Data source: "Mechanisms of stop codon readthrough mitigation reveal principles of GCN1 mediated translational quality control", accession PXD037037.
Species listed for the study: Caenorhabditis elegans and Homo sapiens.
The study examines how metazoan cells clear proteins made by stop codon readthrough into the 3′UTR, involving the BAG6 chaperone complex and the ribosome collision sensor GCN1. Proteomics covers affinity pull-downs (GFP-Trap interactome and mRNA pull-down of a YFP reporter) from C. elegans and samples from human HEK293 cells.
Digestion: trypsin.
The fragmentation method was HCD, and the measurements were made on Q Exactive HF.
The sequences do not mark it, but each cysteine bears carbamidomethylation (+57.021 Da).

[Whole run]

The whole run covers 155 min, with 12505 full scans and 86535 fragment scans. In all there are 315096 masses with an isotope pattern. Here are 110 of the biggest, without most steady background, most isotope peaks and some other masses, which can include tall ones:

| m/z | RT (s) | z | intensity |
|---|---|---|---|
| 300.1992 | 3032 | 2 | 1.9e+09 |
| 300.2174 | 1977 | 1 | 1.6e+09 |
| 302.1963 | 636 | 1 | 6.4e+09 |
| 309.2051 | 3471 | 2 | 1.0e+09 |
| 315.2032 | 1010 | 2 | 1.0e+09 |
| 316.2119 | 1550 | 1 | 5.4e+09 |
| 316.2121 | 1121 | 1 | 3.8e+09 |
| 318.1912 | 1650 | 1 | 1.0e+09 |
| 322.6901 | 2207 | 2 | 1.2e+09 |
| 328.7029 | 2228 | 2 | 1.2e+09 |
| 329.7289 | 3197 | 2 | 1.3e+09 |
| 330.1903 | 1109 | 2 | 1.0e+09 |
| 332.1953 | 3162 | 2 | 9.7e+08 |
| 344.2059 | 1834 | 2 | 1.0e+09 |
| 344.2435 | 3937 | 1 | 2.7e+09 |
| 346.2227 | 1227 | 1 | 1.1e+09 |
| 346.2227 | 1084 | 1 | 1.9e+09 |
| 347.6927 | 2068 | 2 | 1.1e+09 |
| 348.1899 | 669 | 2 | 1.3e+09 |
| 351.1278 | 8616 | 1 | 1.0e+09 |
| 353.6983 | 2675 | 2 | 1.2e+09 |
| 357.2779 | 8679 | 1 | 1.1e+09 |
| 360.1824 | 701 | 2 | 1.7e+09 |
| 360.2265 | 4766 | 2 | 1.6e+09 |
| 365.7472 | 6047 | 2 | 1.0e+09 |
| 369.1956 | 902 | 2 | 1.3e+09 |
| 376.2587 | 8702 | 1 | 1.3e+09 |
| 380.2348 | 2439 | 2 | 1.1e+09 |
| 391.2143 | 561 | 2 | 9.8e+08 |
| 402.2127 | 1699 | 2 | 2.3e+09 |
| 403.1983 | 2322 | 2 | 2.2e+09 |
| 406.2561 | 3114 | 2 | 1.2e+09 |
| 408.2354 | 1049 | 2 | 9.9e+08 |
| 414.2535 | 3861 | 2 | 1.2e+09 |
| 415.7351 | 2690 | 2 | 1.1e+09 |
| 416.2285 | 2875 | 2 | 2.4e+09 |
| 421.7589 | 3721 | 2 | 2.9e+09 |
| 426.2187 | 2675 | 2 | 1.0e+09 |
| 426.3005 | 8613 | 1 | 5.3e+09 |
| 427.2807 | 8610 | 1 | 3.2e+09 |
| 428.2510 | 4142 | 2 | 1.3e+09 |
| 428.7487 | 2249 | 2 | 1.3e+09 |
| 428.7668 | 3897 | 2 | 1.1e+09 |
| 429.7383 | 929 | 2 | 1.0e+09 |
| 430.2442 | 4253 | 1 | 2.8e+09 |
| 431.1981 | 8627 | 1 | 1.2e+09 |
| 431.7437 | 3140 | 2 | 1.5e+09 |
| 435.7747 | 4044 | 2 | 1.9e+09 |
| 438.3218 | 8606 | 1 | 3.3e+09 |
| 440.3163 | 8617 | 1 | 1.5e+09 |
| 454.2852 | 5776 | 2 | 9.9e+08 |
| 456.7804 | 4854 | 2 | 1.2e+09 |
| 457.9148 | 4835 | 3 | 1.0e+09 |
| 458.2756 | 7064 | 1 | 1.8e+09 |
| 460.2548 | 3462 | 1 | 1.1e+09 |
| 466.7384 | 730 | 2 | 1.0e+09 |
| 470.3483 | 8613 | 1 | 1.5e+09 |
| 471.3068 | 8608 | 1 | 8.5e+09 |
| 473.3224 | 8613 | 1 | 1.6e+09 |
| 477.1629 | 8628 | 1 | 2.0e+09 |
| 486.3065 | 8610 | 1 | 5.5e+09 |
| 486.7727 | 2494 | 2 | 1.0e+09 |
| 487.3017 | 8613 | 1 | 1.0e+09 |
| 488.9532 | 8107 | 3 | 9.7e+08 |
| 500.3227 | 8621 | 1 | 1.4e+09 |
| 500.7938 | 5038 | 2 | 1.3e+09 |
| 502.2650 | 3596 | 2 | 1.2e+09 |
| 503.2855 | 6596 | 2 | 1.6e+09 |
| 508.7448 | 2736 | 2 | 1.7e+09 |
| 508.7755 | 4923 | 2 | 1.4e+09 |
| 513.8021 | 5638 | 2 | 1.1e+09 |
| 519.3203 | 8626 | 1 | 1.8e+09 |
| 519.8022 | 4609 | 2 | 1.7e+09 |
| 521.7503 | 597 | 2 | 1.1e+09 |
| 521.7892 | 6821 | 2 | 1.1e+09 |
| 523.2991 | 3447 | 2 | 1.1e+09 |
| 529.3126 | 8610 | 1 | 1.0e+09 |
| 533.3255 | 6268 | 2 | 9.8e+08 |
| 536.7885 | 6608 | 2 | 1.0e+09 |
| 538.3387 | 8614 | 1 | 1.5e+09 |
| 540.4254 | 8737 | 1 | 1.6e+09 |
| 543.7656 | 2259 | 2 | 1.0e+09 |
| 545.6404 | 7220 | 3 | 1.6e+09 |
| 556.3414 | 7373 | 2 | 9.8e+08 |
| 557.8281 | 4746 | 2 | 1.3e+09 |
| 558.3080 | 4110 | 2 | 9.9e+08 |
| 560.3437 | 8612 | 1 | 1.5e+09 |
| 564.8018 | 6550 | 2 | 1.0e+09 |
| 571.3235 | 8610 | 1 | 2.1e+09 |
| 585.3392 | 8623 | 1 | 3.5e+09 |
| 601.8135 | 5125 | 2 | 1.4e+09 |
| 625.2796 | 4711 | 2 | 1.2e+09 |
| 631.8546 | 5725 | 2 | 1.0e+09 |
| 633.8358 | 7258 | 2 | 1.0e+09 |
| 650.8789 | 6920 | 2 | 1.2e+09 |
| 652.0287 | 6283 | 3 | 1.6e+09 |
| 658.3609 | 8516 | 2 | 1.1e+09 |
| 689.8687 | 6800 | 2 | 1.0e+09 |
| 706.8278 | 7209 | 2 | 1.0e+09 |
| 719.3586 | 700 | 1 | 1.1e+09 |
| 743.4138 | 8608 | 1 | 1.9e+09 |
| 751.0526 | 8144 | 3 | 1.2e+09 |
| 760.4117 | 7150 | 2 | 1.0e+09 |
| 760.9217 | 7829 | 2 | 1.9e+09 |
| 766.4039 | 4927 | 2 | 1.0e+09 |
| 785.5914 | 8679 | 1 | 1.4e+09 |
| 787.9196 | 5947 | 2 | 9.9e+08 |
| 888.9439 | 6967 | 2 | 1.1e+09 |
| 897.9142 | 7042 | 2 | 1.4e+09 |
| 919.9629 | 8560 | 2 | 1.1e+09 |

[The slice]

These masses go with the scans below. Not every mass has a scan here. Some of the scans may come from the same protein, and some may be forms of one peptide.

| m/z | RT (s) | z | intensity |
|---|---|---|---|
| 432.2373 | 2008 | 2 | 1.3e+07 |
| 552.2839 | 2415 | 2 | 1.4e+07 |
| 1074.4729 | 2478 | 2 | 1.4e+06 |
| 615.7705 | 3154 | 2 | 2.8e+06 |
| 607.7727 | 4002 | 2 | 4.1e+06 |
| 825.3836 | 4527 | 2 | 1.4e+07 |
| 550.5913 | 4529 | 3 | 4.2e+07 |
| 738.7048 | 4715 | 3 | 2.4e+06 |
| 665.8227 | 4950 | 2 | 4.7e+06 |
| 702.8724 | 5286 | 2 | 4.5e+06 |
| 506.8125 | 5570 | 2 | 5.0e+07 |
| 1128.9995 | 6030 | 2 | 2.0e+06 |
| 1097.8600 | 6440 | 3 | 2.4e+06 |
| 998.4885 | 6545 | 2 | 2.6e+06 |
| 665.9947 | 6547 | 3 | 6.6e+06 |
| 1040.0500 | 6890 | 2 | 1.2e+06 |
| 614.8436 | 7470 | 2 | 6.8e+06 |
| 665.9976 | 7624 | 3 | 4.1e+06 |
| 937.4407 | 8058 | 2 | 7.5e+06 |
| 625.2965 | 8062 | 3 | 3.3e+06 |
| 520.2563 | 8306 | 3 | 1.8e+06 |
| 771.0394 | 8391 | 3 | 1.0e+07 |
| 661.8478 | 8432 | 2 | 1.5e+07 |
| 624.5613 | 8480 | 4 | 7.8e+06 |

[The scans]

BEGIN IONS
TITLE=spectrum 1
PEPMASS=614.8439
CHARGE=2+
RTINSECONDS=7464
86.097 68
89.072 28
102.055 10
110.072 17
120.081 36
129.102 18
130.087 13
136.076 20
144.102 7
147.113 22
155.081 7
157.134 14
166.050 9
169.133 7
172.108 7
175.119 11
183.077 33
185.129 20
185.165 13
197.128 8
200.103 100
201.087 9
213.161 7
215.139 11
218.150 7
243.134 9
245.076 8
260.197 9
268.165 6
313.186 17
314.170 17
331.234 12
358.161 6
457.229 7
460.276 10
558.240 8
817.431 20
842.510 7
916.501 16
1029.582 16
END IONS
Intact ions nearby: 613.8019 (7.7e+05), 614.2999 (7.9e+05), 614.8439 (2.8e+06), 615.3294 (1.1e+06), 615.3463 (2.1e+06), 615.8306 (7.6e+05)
Best hit: AQLVDEIEALK (firm)
Ions assigned: immonium L/I = 86.097 | immonium E = 102.055 | y1-H2O = 129.102 | y1-NH3 = 130.087 | y1 = 147.113 | internal AL-CO = 157.134 | a2 = 172.108 | b2-NH3 = 183.077 | internal AL = 185.129 | internal LV-CO = 185.165 | b2 = 200.103 | internal EA = 201.087 | internal LV = 213.161 | internal EI-CO = 215.139 | internal EI = 243.134 | internal DE = 245.076 | y2 = 260.197 | b3 = 313.186 | internal IEA = 314.170 | y3 = 331.234 | internal DEI = 358.161 | internal LVDE = 457.229 | y4 = 460.276 | y7 = 817.431 | y8 = 916.501 | y9 = 1029.582

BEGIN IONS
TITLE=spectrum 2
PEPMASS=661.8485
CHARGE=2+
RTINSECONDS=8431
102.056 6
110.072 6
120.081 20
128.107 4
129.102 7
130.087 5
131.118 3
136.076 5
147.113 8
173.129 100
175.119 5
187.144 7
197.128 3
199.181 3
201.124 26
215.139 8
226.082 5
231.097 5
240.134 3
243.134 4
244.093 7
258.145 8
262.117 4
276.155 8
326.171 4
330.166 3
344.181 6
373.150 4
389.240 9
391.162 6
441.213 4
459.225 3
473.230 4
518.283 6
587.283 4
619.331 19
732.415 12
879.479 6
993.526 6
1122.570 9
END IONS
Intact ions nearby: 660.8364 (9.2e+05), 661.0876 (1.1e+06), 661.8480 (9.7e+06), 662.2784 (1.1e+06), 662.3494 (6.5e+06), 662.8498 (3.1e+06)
Best hit: SIENFITEIEK (firm)
Ions assigned: immonium E = 102.056 | immonium F = 120.081 | y1-H2O = 129.102 | y1-NH3 = 130.087 | y1 = 147.113 | a2 = 173.129 | internal IT-CO = 187.144 | internal IT-H2O = 197.128 | b2 = 201.124 | internal IT = 215.139 | internal EN-H2O = 226.082 | internal TE = 231.097 | internal IE = 243.134 | internal EN = 244.093 | y2-H2O = 258.145 | internal NF = 262.117 | y2 = 276.155 | internal ITE-H2O = 326.171 | b3 = 330.166 | internal ITE = 344.181 | internal ENF-H2O = 373.150 | y3 = 389.240 | internal ENF = 391.162 | y4 = 518.283 | y5 = 619.331 | y6 = 732.415 | y7 = 879.479 | y8 = 993.526 | y9 = 1122.570

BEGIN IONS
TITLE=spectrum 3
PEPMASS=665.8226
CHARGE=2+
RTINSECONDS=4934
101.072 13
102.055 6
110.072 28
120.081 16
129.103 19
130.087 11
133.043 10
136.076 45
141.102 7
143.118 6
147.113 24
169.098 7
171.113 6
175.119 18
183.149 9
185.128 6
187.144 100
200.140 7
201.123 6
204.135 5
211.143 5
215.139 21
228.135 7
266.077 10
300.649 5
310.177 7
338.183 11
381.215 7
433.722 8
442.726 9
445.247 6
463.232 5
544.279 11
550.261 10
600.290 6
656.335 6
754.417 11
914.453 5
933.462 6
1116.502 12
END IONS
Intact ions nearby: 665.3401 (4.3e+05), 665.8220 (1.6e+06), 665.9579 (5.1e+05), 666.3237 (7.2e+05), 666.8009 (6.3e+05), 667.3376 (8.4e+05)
Best hit: TLSDCPIYAYK (firm)
Ions assigned: y1-H2O = 129.103 | y1-NH3 = 130.087 | immonium C(cam) = 133.043 | immonium Y = 136.076 | y1 = 147.113 | internal PI-CO = 183.149 | a2 = 187.144 | internal LS = 201.123 | internal PI = 211.143 | b2 = 215.139 | y2 = 310.177 | y3 = 381.215 | internal PIYA = 445.247 | y4 = 544.279 | y6 = 754.417 | y7 = 914.453 | y9 = 1116.502

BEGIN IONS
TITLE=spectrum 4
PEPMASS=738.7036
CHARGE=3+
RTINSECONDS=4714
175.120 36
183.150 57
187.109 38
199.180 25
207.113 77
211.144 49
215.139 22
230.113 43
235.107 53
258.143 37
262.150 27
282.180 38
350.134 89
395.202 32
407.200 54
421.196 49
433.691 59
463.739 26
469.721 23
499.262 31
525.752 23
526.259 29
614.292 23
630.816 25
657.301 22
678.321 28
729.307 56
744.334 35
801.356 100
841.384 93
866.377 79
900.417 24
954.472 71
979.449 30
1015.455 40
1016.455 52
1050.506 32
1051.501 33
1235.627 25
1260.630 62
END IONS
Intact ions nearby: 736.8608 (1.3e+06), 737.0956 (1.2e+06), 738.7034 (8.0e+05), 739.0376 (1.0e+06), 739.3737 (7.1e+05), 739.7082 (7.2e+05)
Best hit: LPSEHNYIPIAIHDDSHQK (firm)
Ions assigned: a2 = 183.150 | b2 = 211.144 | y2-NH3 = 258.143 | internal PIA = 282.180 | y3-NH3 = 395.202 | b7^2+ = 421.196 | y7^2+ = 433.691 | y4 = 499.262 | y9^2+ = 525.752 | b9^2+ = 526.259 | y5 = 614.292 | y11^2+ = 630.816 | b6 = 678.321 | y6 = 729.307 | b7 = 841.384 | y7 = 866.377 | b8 = 954.472 | y8 = 979.449 | y9 = 1050.506 | b9 = 1051.501 | b11 = 1235.627 | y11 = 1260.630

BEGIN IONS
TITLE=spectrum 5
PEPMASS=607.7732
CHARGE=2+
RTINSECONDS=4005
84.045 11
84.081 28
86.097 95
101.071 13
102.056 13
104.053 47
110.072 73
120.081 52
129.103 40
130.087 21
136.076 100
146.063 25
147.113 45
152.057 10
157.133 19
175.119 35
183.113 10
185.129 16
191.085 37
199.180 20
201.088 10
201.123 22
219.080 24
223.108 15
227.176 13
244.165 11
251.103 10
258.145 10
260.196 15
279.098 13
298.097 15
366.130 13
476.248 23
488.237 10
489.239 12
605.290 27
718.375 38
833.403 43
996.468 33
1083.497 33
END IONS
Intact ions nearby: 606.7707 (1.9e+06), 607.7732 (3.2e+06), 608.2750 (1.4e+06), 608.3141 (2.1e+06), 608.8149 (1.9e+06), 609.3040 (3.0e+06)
Best hit: MSYDLETAER (firm)
Ions assigned: immonium E-H2O = 84.045 | immonium L/I = 86.097 | immonium E = 102.056 | immonium M = 104.053 | immonium Y = 136.076 | y1 = 175.119 | a2 = 191.085 | internal AE = 201.088 | b2 = 219.080 | internal SY-CO = 223.108 | internal SY = 251.103 | internal YD = 279.098 | internal SYD = 366.130 | y4 = 476.248 | y5 = 605.290 | y6 = 718.375 | y7 = 833.403 | y8 = 996.468 | y9 = 1083.497

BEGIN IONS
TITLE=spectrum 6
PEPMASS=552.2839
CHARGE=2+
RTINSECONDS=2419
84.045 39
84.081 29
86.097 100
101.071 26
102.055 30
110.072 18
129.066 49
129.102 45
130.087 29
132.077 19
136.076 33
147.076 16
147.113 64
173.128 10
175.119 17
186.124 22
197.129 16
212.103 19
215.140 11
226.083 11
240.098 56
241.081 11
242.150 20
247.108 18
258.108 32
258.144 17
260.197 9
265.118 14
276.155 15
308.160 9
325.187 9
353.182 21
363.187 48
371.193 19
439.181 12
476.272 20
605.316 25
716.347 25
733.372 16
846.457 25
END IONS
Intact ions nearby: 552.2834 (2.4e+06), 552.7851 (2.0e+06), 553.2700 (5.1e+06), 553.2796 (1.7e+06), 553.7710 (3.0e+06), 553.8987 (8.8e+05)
Best hit: EQLQEISEK (firm)
Ions assigned: immonium E-H2O = 84.045 | immonium K-NH3 = 84.081 | immonium L/I = 86.097 | immonium Q = 101.071 | a1 = 102.055 | y1-H2O = 129.102 | y1-NH3 = 130.087 | y1 = 147.113 | b2-H2O = 240.098 | b2-NH3 = 241.081 | internal QL = 242.150 | b2 = 258.108 | y2-H2O = 258.144 | y2 = 276.155 | b3-H2O = 353.182 | y3 = 363.187 | b3 = 371.193 | y4 = 476.272 | y5 = 605.316 | y6-NH3 = 716.347 | y6 = 733.372 | y7 = 846.457

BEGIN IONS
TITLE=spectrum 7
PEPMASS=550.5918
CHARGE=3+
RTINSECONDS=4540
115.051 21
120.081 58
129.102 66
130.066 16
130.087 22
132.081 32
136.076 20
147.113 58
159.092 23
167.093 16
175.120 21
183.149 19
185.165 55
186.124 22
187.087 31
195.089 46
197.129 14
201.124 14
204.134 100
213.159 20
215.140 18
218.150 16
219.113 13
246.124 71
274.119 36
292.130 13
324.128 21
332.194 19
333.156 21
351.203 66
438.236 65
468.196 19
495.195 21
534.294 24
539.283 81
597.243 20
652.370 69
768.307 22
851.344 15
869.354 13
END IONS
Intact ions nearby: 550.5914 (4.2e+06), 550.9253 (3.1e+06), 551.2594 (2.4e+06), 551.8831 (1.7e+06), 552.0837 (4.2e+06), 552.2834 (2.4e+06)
Best hit: SWGHEGNTELTSFGK (firm)
Ions assigned: immonium F = 120.081 | y1-H2O = 129.102 | y1-NH3 = 130.087 | y1 = 147.113 | immonium W = 159.092 | internal GH-CO = 167.093 | y2-H2O = 186.124 | internal GH = 195.089 | internal LT-H2O = 197.129 | y2 = 204.134 | internal LT = 215.140 | a2 = 246.124 | b2 = 274.119 | internal SFG = 292.130 | internal GHE = 324.128 | y3 = 351.203 | y4 = 438.236 | b4 = 468.196 | y5 = 539.283 | b5 = 597.243 | y6 = 652.370 | b7 = 768.307 | b8-H2O = 851.344 | b8 = 869.354

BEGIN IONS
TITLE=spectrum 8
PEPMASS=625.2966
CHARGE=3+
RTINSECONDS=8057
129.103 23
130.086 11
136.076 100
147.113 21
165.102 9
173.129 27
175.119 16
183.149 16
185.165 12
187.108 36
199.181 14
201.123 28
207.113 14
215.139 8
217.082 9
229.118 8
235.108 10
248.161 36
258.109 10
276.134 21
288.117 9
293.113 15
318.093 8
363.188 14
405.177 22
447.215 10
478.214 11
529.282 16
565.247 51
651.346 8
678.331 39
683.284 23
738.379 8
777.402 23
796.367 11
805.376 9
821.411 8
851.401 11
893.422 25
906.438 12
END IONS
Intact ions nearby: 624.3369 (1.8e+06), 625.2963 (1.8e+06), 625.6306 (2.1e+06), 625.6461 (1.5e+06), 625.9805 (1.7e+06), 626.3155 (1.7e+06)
Best hit: FQEISEAYEVLSDDTK (firm)
Ions assigned: y1-H2O = 129.103 | y1-NH3 = 130.086 | immonium Y = 136.076 | y1 = 147.113 | internal IS-CO = 173.129 | internal IS = 201.123 | internal AY-CO = 207.113 | internal SE = 217.082 | internal EV = 229.118 | internal AY = 235.108 | y2 = 248.161 | internal QE = 258.109 | b2 = 276.134 | internal SEA = 288.117 | internal YE = 293.113 | internal SDD = 318.093 | y3 = 363.188 | b3 = 405.177 | y4 = 478.214 | y5 = 565.247 | y6 = 678.331 | y7 = 777.402 | b7 = 805.376 | y8 = 906.438
Further peaks fit a co-eluting peptide: DVSLVHSMIPLGSCTMK (3+, m/z 625.65): b6 = 651.346 | y6 = 683.284 | b7 = 738.379 | y7 = 796.367 | y8 = 893.422

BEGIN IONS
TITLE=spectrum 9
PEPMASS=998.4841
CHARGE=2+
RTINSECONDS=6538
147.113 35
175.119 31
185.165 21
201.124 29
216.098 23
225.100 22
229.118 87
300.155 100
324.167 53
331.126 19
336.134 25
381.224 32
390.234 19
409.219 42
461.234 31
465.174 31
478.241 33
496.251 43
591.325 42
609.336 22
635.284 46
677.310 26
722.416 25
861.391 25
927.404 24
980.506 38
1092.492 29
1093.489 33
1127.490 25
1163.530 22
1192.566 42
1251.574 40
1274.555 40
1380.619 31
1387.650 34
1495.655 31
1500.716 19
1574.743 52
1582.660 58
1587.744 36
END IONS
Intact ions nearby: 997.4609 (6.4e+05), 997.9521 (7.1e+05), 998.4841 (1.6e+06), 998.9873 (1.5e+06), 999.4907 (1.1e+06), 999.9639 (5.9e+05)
Best hit: SALHSILFAESYSENAEK (good)
Ions assigned: y1 = 147.113 | internal SEN = 331.126 | a4 = 381.224 | b4 = 409.219 | y4 = 461.234 | b5-H2O = 478.241 | b5 = 496.251 | b6-H2O = 591.325 | b6 = 609.336 | y6 = 677.310 | b7 = 722.416 | y8 = 927.404 | y10 = 1127.490 | y11 = 1274.555 | y12 = 1387.650 | y13 = 1500.716 | y14 = 1587.744

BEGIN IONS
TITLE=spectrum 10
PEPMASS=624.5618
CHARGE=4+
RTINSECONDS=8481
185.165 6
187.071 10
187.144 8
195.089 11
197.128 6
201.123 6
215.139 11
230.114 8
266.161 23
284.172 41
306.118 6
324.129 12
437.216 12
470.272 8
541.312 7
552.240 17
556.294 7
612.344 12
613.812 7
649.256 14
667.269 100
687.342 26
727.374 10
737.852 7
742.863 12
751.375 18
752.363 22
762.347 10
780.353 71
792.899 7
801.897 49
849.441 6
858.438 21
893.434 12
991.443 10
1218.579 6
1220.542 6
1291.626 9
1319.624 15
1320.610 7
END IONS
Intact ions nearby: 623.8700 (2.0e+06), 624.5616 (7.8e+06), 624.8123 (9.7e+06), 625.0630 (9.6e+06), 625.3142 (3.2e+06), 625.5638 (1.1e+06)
Best hit: HGELDDILTQFDREVDAASVHK (firm)
Ions assigned: internal GE = 187.071 | internal LT-CO = 187.144 | b2 = 195.089 | internal LT-H2O = 197.128 | internal LT = 215.139 | internal TQ = 230.114 | y2-H2O = 266.161 | y2 = 284.172 | b3-H2O = 306.118 | b3 = 324.129 | b4 = 437.216 | y4 = 470.272 | y5 = 541.312 | b5 = 552.240 | y10^2+ = 556.294 | y6 = 612.344 | y11^2+ = 613.812 | b6-H2O = 649.256 | b6 = 667.269 | y12^2+ = 687.342 | y7 = 727.374 | y13-NH3^2+ = 742.863 | y13^2+ = 751.375 | a7 = 752.363 | b7-H2O = 762.347 | b7 = 780.353 | y14-H2O^2+ = 792.899 | y14^2+ = 801.897 | y15-H2O^2+ = 849.441 | y15^2+ = 858.438 | b8 = 893.434

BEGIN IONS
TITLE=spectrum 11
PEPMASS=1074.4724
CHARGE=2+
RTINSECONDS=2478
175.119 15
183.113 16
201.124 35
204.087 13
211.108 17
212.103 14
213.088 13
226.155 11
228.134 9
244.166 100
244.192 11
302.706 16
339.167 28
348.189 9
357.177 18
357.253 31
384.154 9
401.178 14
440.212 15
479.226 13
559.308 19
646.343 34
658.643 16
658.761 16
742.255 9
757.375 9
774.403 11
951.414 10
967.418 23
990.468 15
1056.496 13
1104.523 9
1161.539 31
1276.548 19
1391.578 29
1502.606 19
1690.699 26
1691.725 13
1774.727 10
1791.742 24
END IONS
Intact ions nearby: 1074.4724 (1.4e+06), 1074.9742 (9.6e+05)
Best hit: EVQTGNQDDGNSEQSSDLPK (firm)
Ions assigned: a2 = 201.124 | b2-H2O = 211.108 | y2-H2O = 226.155 | internal VQ = 228.134 | y2 = 244.166 | b3-H2O = 339.167 | b3 = 357.177 | y3 = 357.253 | internal QTGN = 401.178 | b4-H2O = 440.212 | y5 = 559.308 | y6 = 646.343 | y7-NH3 = 757.375 | y7 = 774.403 | y18-H2O^2+ = 951.414 | y9 = 990.468 | y10 = 1104.523 | y11 = 1161.539 | y12 = 1276.548 | y13 = 1391.578 | b14 = 1502.606 | y16 = 1690.699 | y17-NH3 = 1774.727 | y17 = 1791.742

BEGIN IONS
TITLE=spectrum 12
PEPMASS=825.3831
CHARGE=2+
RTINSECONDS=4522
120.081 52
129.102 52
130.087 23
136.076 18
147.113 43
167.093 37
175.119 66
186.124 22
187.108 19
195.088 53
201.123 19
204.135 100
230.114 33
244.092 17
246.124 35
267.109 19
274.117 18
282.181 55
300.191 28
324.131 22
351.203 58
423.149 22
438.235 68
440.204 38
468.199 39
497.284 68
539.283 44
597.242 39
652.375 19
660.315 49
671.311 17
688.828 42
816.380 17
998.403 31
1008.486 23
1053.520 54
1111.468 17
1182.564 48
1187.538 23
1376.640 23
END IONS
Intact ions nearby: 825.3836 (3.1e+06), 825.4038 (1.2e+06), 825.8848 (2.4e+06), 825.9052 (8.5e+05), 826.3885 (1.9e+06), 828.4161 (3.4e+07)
Same neutral mass as scan 7, in a different charge state and at about the same time. The peaks in common include scan 7's b2, b4, b5, y1, y2, y3, y4 and y5.
Best hit: SWGHEGNTELTSFGK (firm)
Ions assigned: immonium F = 120.081 | y1-H2O = 129.102 | y1-NH3 = 130.087 | y1 = 147.113 | internal GH-CO = 167.093 | y2-H2O = 186.124 | y2-NH3 = 187.108 | internal GH = 195.088 | y2 = 204.135 | a2 = 246.124 | internal HE = 267.109 | b2 = 274.117 | internal GHE = 324.131 | y3 = 351.203 | y4 = 438.235 | a4 = 440.204 | b4 = 468.199 | y5 = 539.283 | b5 = 597.242 | y12^2+ = 660.315 | y13^2+ = 688.828 | p-H2O^2+ = 816.380 | b9 = 998.403 | y10 = 1053.520 | y11 = 1182.564 | y13 = 1376.640

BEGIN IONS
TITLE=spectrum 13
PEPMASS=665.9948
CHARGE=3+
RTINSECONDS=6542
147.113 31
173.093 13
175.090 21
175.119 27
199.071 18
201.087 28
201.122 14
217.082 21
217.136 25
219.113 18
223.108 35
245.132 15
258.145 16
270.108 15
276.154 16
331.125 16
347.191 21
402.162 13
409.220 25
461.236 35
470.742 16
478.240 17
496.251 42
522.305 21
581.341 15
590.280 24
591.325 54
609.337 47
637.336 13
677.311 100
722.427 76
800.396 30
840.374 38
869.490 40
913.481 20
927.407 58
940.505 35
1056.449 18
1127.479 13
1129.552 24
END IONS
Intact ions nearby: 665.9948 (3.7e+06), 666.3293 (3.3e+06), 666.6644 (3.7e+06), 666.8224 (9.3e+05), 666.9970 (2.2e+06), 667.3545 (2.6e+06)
The same neutral mass as scan 9, in a different charge state and at about the same time. Shared peaks include scan 9's b5, b6, b7, y1, y4, y6, y8 and y10.
Best hit: SALHSILFAESYSENAEK (firm)
Ions assigned: y1 = 147.113 | internal AE-CO = 173.093 | internal ES-H2O = 199.071 | internal AE = 201.087 | internal SI = 201.122 | internal ES = 217.082 | internal FA = 219.113 | y2-H2O = 258.145 | y2 = 276.154 | internal SEN = 331.125 | y3 = 347.191 | internal SENA = 402.162 | b4 = 409.220 | y4 = 461.236 | b5-H2O = 478.240 | b5 = 496.251 | a6 = 581.341 | y5 = 590.280 | b6-H2O = 591.325 | b6 = 609.337 | y6 = 677.311 | b7 = 722.427 | y7 = 840.374 | b8 = 869.490 | y8 = 927.407 | y9 = 1056.449 | y10 = 1127.479

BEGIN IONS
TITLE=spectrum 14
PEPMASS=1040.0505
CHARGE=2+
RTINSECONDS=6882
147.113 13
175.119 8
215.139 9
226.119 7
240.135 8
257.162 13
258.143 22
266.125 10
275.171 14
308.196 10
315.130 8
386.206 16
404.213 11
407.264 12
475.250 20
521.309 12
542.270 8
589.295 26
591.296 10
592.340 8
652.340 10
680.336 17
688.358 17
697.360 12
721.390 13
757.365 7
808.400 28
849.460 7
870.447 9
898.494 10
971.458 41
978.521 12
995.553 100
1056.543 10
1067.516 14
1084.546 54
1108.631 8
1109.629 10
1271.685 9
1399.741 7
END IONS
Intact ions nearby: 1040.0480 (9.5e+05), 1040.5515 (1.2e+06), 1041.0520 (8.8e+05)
Best hit: VDLTNHQYLPPIVNAEQK (firm)
Ions assigned: y1 = 147.113 | internal LT = 215.139 | y2-H2O = 257.162 | y2-NH3 = 258.143 | internal HQ = 266.125 | y2 = 275.171 | internal LPP = 308.196 | internal NAE = 315.130 | y3-H2O = 386.206 | y3 = 404.213 | internal PPIV = 407.264 | y4 = 475.250 | internal PPIVN = 521.309 | internal HQYL = 542.270 | y5 = 589.295 | b10^2+ = 591.296 | internal PPIVNA = 592.340 | a6 = 652.340 | b6 = 680.336 | y6 = 688.358 | b7 = 808.400 | y8 = 898.494 | b8 = 971.458 | y9-NH3 = 978.521 | y9 = 995.553 | a9 = 1056.543 | b9-NH3 = 1067.516 | b9 = 1084.546 | y10 = 1108.631 | y10 isotope = 1109.629 | y11 = 1271.685 | y12 = 1399.741

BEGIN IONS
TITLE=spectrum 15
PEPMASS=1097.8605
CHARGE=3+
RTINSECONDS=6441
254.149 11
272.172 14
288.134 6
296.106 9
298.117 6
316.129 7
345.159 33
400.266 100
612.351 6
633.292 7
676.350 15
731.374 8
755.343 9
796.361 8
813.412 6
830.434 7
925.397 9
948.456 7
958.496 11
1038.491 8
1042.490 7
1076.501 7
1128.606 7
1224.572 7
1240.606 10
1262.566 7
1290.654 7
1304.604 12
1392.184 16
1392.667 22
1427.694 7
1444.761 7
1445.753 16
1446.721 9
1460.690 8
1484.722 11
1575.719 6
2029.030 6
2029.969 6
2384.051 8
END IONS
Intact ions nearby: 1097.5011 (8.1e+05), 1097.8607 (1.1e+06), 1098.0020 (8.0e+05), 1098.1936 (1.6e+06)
Best hit: IACYPVGSYHNPSFGGVGPSDAVQVESDPRK at M+1 (good)
Ions assigned: internal PVG = 254.149 | b3 = 345.159 | y3 = 400.266 | y6 = 731.374 | y7-NH3 = 813.412 | y7 = 830.434 | y8 = 958.496 | y10 = 1128.606 | b11 = 1262.566 | y27^2+ = 1392.184 | y13 = 1427.694 | y14 = 1484.722 | b14-H2O = 1575.719 | y20 = 2029.030

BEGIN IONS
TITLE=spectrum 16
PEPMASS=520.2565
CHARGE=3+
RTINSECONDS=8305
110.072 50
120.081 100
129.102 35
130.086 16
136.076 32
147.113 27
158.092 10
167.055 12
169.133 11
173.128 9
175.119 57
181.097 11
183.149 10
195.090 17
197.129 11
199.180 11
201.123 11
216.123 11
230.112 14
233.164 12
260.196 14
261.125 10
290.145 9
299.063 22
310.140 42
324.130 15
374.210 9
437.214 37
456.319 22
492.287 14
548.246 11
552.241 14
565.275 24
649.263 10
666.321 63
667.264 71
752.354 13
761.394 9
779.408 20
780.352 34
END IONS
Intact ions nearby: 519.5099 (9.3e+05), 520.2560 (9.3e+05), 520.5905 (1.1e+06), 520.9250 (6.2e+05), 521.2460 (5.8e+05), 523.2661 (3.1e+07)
Relative to scan 10, the neutral mass is about 936.47 Da lighter. Recurring here: that scan's b2, b3, b4, b5, b6 and b7.
Best hit: HGELDDILTQFDR (firm)
Ions assigned: immonium H = 110.072 | immonium F = 120.081 | y1-NH3 = 158.092 | y1 = 175.119 | b2 = 195.090 | internal TQ = 230.112 | y2 = 290.145 | b3 = 324.130 | b4 = 437.214 | y4-NH3 = 548.246 | b5 = 552.241 | y4 = 565.275 | b6-H2O = 649.263 | y5 = 666.321 | b6 = 667.264 | a7 = 752.354 | y6-H2O = 761.394 | y6 = 779.408 | b7 = 780.352

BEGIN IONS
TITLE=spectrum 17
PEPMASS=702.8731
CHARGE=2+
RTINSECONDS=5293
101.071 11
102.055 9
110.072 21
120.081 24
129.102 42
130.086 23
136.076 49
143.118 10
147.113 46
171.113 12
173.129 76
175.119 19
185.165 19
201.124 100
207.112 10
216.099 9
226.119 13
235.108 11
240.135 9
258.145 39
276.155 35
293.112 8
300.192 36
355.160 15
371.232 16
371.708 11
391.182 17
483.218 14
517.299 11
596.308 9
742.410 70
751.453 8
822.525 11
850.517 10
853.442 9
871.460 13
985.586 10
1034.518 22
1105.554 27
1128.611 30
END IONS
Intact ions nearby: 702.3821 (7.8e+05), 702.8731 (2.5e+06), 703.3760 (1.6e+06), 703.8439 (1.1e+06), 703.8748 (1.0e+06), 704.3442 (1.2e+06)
Best hit: SLVAYEPQEQLK (firm)
Ions assigned: immonium Q = 101.071 | immonium E = 102.055 | y1-H2O = 129.102 | y1-NH3 = 130.086 | immonium Y = 136.076 | internal VA-CO = 143.118 | y1 = 147.113 | internal VA = 171.113 | a2 = 173.129 | b2 = 201.124 | internal AY-CO = 207.112 | internal PQ = 226.119 | internal AY = 235.108 | internal YE = 293.112 | b3 = 300.192 | internal EPQ = 355.160 | b4 = 371.232 | y6^2+ = 371.708 | internal PQEQ = 483.218 | y4 = 517.299 | internal PQEQL = 596.308 | y6 = 742.410 | y7-H2O = 853.442 | y7 = 871.460 | y8 = 1034.518 | y9 = 1105.554

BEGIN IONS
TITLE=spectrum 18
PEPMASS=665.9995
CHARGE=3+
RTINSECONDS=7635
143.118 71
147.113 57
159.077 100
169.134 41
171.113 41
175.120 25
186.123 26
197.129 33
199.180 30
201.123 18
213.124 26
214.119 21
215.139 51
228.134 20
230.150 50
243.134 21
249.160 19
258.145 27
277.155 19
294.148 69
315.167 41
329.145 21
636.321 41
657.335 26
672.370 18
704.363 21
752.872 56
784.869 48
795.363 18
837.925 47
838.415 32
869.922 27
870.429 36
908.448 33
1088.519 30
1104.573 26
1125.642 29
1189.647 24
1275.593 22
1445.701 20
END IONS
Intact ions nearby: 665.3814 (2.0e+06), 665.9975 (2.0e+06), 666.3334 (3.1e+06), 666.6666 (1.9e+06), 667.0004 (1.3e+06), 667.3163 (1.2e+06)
Best hit: SAVGICSMGVMRPELIM[Oxidation]K at M+1 (fair)
Ions assigned: y1 = 147.113 | b2 = 159.077 | internal AVG = 228.134 | a3 = 230.150 | b3 = 258.145 | y2 = 294.148 | b4 = 315.167 | y12^2+ = 704.363 | y10-CH4SO = 1125.642 | y10 = 1189.647

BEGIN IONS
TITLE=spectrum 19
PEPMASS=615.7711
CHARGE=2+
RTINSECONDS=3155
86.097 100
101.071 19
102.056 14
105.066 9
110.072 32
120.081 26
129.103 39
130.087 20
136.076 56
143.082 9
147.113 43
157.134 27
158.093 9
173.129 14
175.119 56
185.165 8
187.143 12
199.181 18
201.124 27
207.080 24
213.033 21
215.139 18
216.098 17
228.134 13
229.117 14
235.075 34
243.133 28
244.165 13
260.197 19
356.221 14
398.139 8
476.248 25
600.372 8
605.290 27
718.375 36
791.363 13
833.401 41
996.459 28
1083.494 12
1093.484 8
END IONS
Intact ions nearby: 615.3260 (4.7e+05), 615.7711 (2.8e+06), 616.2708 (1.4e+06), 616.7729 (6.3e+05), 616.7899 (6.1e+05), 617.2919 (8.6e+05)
Relative to scan 5, this peptide measures about 16.00 Da heavier. Shared peaks include scan 5's y1, y4, y5, y6, y7, y8 and y9. Shifted by that mass: scan 5's b2 to 235.075.
Best hit: M[Oxidation]SYDLETAER (firm)
Ions assigned: immonium L/I = 86.097 | immonium E = 102.056 | immonium Y = 136.076 | y1-NH3 = 158.093 | y1 = 175.119 | internal DL-CO = 201.124 | a2 = 207.080 | internal LE-CO = 215.139 | internal DL = 229.117 | b2 = 235.075 | internal LE = 243.133 | b3 = 398.139 | y4 = 476.248 | y5 = 605.290 | y6 = 718.375 | y7 = 833.401 | y8 = 996.459 | y9 = 1083.494

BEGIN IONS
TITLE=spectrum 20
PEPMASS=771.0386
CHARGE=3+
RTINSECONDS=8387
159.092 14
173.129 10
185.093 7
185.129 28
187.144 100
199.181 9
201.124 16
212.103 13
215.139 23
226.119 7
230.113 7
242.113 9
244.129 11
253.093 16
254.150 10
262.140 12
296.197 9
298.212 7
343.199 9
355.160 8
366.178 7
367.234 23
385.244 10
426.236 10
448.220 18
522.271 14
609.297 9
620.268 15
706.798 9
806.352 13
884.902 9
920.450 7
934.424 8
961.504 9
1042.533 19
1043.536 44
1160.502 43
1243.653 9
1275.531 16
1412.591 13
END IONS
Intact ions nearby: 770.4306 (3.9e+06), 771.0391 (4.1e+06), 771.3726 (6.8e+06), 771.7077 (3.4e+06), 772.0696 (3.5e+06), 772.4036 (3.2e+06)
Best hit: TLQTVTAALHDPEQWGDWDK (firm)
Ions assigned: immonium W = 159.092 | internal TV-CO = 173.129 | internal AL = 185.129 | a2 = 187.144 | internal TV = 201.124 | internal QT-H2O = 212.103 | b2 = 215.139 | internal QT = 230.113 | y2-H2O = 244.129 | internal HD = 253.093 | y2 = 262.140 | b3 = 343.199 | internal PEQ = 355.160 | internal LHD = 366.178 | b4-H2O = 426.236 | y3 = 448.220 | y5 = 620.268 | y11^2+ = 706.798 | y6 = 806.352 | y15^2+ = 884.902 | y9 = 1160.502 | y10 = 1275.531 | y11 = 1412.591

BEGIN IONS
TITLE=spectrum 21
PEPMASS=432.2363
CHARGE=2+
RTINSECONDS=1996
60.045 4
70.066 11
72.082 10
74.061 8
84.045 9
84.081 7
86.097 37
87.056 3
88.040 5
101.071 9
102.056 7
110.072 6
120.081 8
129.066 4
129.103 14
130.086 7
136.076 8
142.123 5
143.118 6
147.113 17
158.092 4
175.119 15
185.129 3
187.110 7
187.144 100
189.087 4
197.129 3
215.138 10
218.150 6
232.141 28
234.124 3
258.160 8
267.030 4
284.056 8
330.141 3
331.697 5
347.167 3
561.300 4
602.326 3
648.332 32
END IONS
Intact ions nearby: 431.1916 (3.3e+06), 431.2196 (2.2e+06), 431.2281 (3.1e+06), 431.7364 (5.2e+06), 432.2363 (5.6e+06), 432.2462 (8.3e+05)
Best hit: GGSPYLAAK (tentative) / TISTLDGR at M+1 (speculative)
More than one sequence is compatible with the scan.
Ions assigned (top candidate): immonium S = 60.045 | immonium P = 70.066 | immonium K-NH3 = 84.081 | immonium L/I = 86.097 | a2 = 87.056 | y1-H2O = 129.103 | y1-NH3 = 130.086 | immonium Y = 136.076 | y1 = 147.113 | y2 = 218.150 | y6^2+ = 331.697

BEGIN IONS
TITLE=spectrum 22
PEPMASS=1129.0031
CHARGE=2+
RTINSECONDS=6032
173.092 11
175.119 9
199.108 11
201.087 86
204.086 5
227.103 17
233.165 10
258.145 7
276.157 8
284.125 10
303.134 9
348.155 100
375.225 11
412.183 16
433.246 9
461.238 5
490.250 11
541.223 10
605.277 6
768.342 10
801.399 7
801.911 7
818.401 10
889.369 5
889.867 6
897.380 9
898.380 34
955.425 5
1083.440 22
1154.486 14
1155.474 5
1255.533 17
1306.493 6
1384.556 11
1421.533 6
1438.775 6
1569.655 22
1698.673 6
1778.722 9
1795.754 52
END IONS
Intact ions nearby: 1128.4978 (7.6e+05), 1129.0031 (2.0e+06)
Best hit: AEFLPEGQETAGEEYDDVEK at M+1 (firm)
Ions assigned: a2 = 173.092 | internal PE-CO = 199.108 | b2 = 201.087 | internal PE = 227.103 | y2-H2O = 258.145 | y2 = 276.157 | internal PEG = 284.125 | b3 = 348.155 | y3 = 375.225 | internal PEGQ = 412.183 | a4 = 433.246 | b4 = 461.238 | y4 = 490.250 | internal PEGQE = 541.223 | y5 = 605.277 | y6 = 768.342 | y16-H2O^2+ = 889.369 | y16-NH3^2+ = 889.867 | y7 = 897.380 | y16^2+ = 898.380 | y9 = 1083.440 | y10 = 1154.486 | y11 = 1255.533 | y14 = 1569.655 | y16-NH3 = 1778.722 | y16 = 1795.754

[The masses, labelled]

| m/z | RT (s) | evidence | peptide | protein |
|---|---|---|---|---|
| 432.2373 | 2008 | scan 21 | GGSPYLAAK (uncertain) | dnj-21 (or a close relative), if the peptide is right |
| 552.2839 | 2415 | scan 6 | EQLQEISEK | hxk-3 |
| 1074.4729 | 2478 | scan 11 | EVQTGNQDDGNSEQSSDLPK | FK506-binding protein 5-like (Q20881) |
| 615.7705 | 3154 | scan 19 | M[Oxidation]SYDLETAER | vha-2 |
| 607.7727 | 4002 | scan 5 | MSYDLETAER | vha-2 |
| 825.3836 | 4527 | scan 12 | SWGHEGNTELTSFGK | acp-6 |
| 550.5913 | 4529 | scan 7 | SWGHEGNTELTSFGK | acp-6 |
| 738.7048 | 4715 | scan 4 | LPSEHNYIPIAIHDDSHQK | hpo-34 |
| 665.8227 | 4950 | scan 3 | TLSDCPIYAYK | C01G6.3 |
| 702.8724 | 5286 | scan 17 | SLVAYEPQEQLK | FH2 domain-containing protein (Q9N362) |
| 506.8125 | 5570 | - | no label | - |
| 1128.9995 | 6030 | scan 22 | AEFLPEGQETAGEEYDDVEK at M+1 | FK506-binding protein 5-like (Q20881) |
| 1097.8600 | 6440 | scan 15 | IACYPVGSYHNPSFGGVGPSDAVQVESDPRK at M+1 | FH2 domain-containing protein (Q9N362) |
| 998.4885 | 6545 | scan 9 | SALHSILFAESYSENAEK | ugt-41 |
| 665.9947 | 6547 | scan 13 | SALHSILFAESYSENAEK | ugt-41 |
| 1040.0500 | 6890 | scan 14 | VDLTNHQYLPPIVNAEQK | hpo-34 |
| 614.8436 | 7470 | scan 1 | AQLVDEIEALK | grp-1 |
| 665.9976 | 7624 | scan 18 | SAVGICSMGVMRPELIM[Oxidation]K at M+1 (uncertain) | vha-2, if the peptide is right |
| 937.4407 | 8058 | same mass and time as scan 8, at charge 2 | FQEISEAYEVLSDDTK | dnj-10 |
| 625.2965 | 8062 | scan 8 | FQEISEAYEVLSDDTK | dnj-10 |
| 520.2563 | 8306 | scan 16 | HGELDDILTQFDR | hxk-3 |
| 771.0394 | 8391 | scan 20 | TLQTVTAALHDPEQWGDWDK | acp-6 |
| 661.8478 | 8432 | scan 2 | SIENFITEIEK | pals-32 |
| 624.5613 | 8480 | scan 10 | HGELDDILTQFDREVDAASVHK | hxk-3 |

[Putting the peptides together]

- Scans 4 and 14: 2 peptides of ZM domain-containing protein (hpo-34, Q6A2D2). These scans cover residues 1026-1062 of its 1453 residues.
- Scans 6, 10 and 16: 3 peptides of Phosphotransferase (hxk-3, Q9N4A5). These scans cover residues 20-28 and 256-277 of its 451 residues.
- Scans 7, 12 and 20: 2 peptides of Histidine phosphatase family protein (acp-6, Q9GUF2). These scans cover residues 54-68 and 108-127 of its 381 residues.
- Scans 11 and 22: 2 peptides of FK506-binding protein 5-like (CELE_F56D5.6, Q20881). These scans cover residues 148-167 and 250-269 of its 449 residues.
- Scans 15 and 17: 2 peptides of FH2 domain-containing protein (CELE_Y55F3AM.13, Q9N362). These scans cover residues 20-50 and 180-191 of its 354 residues.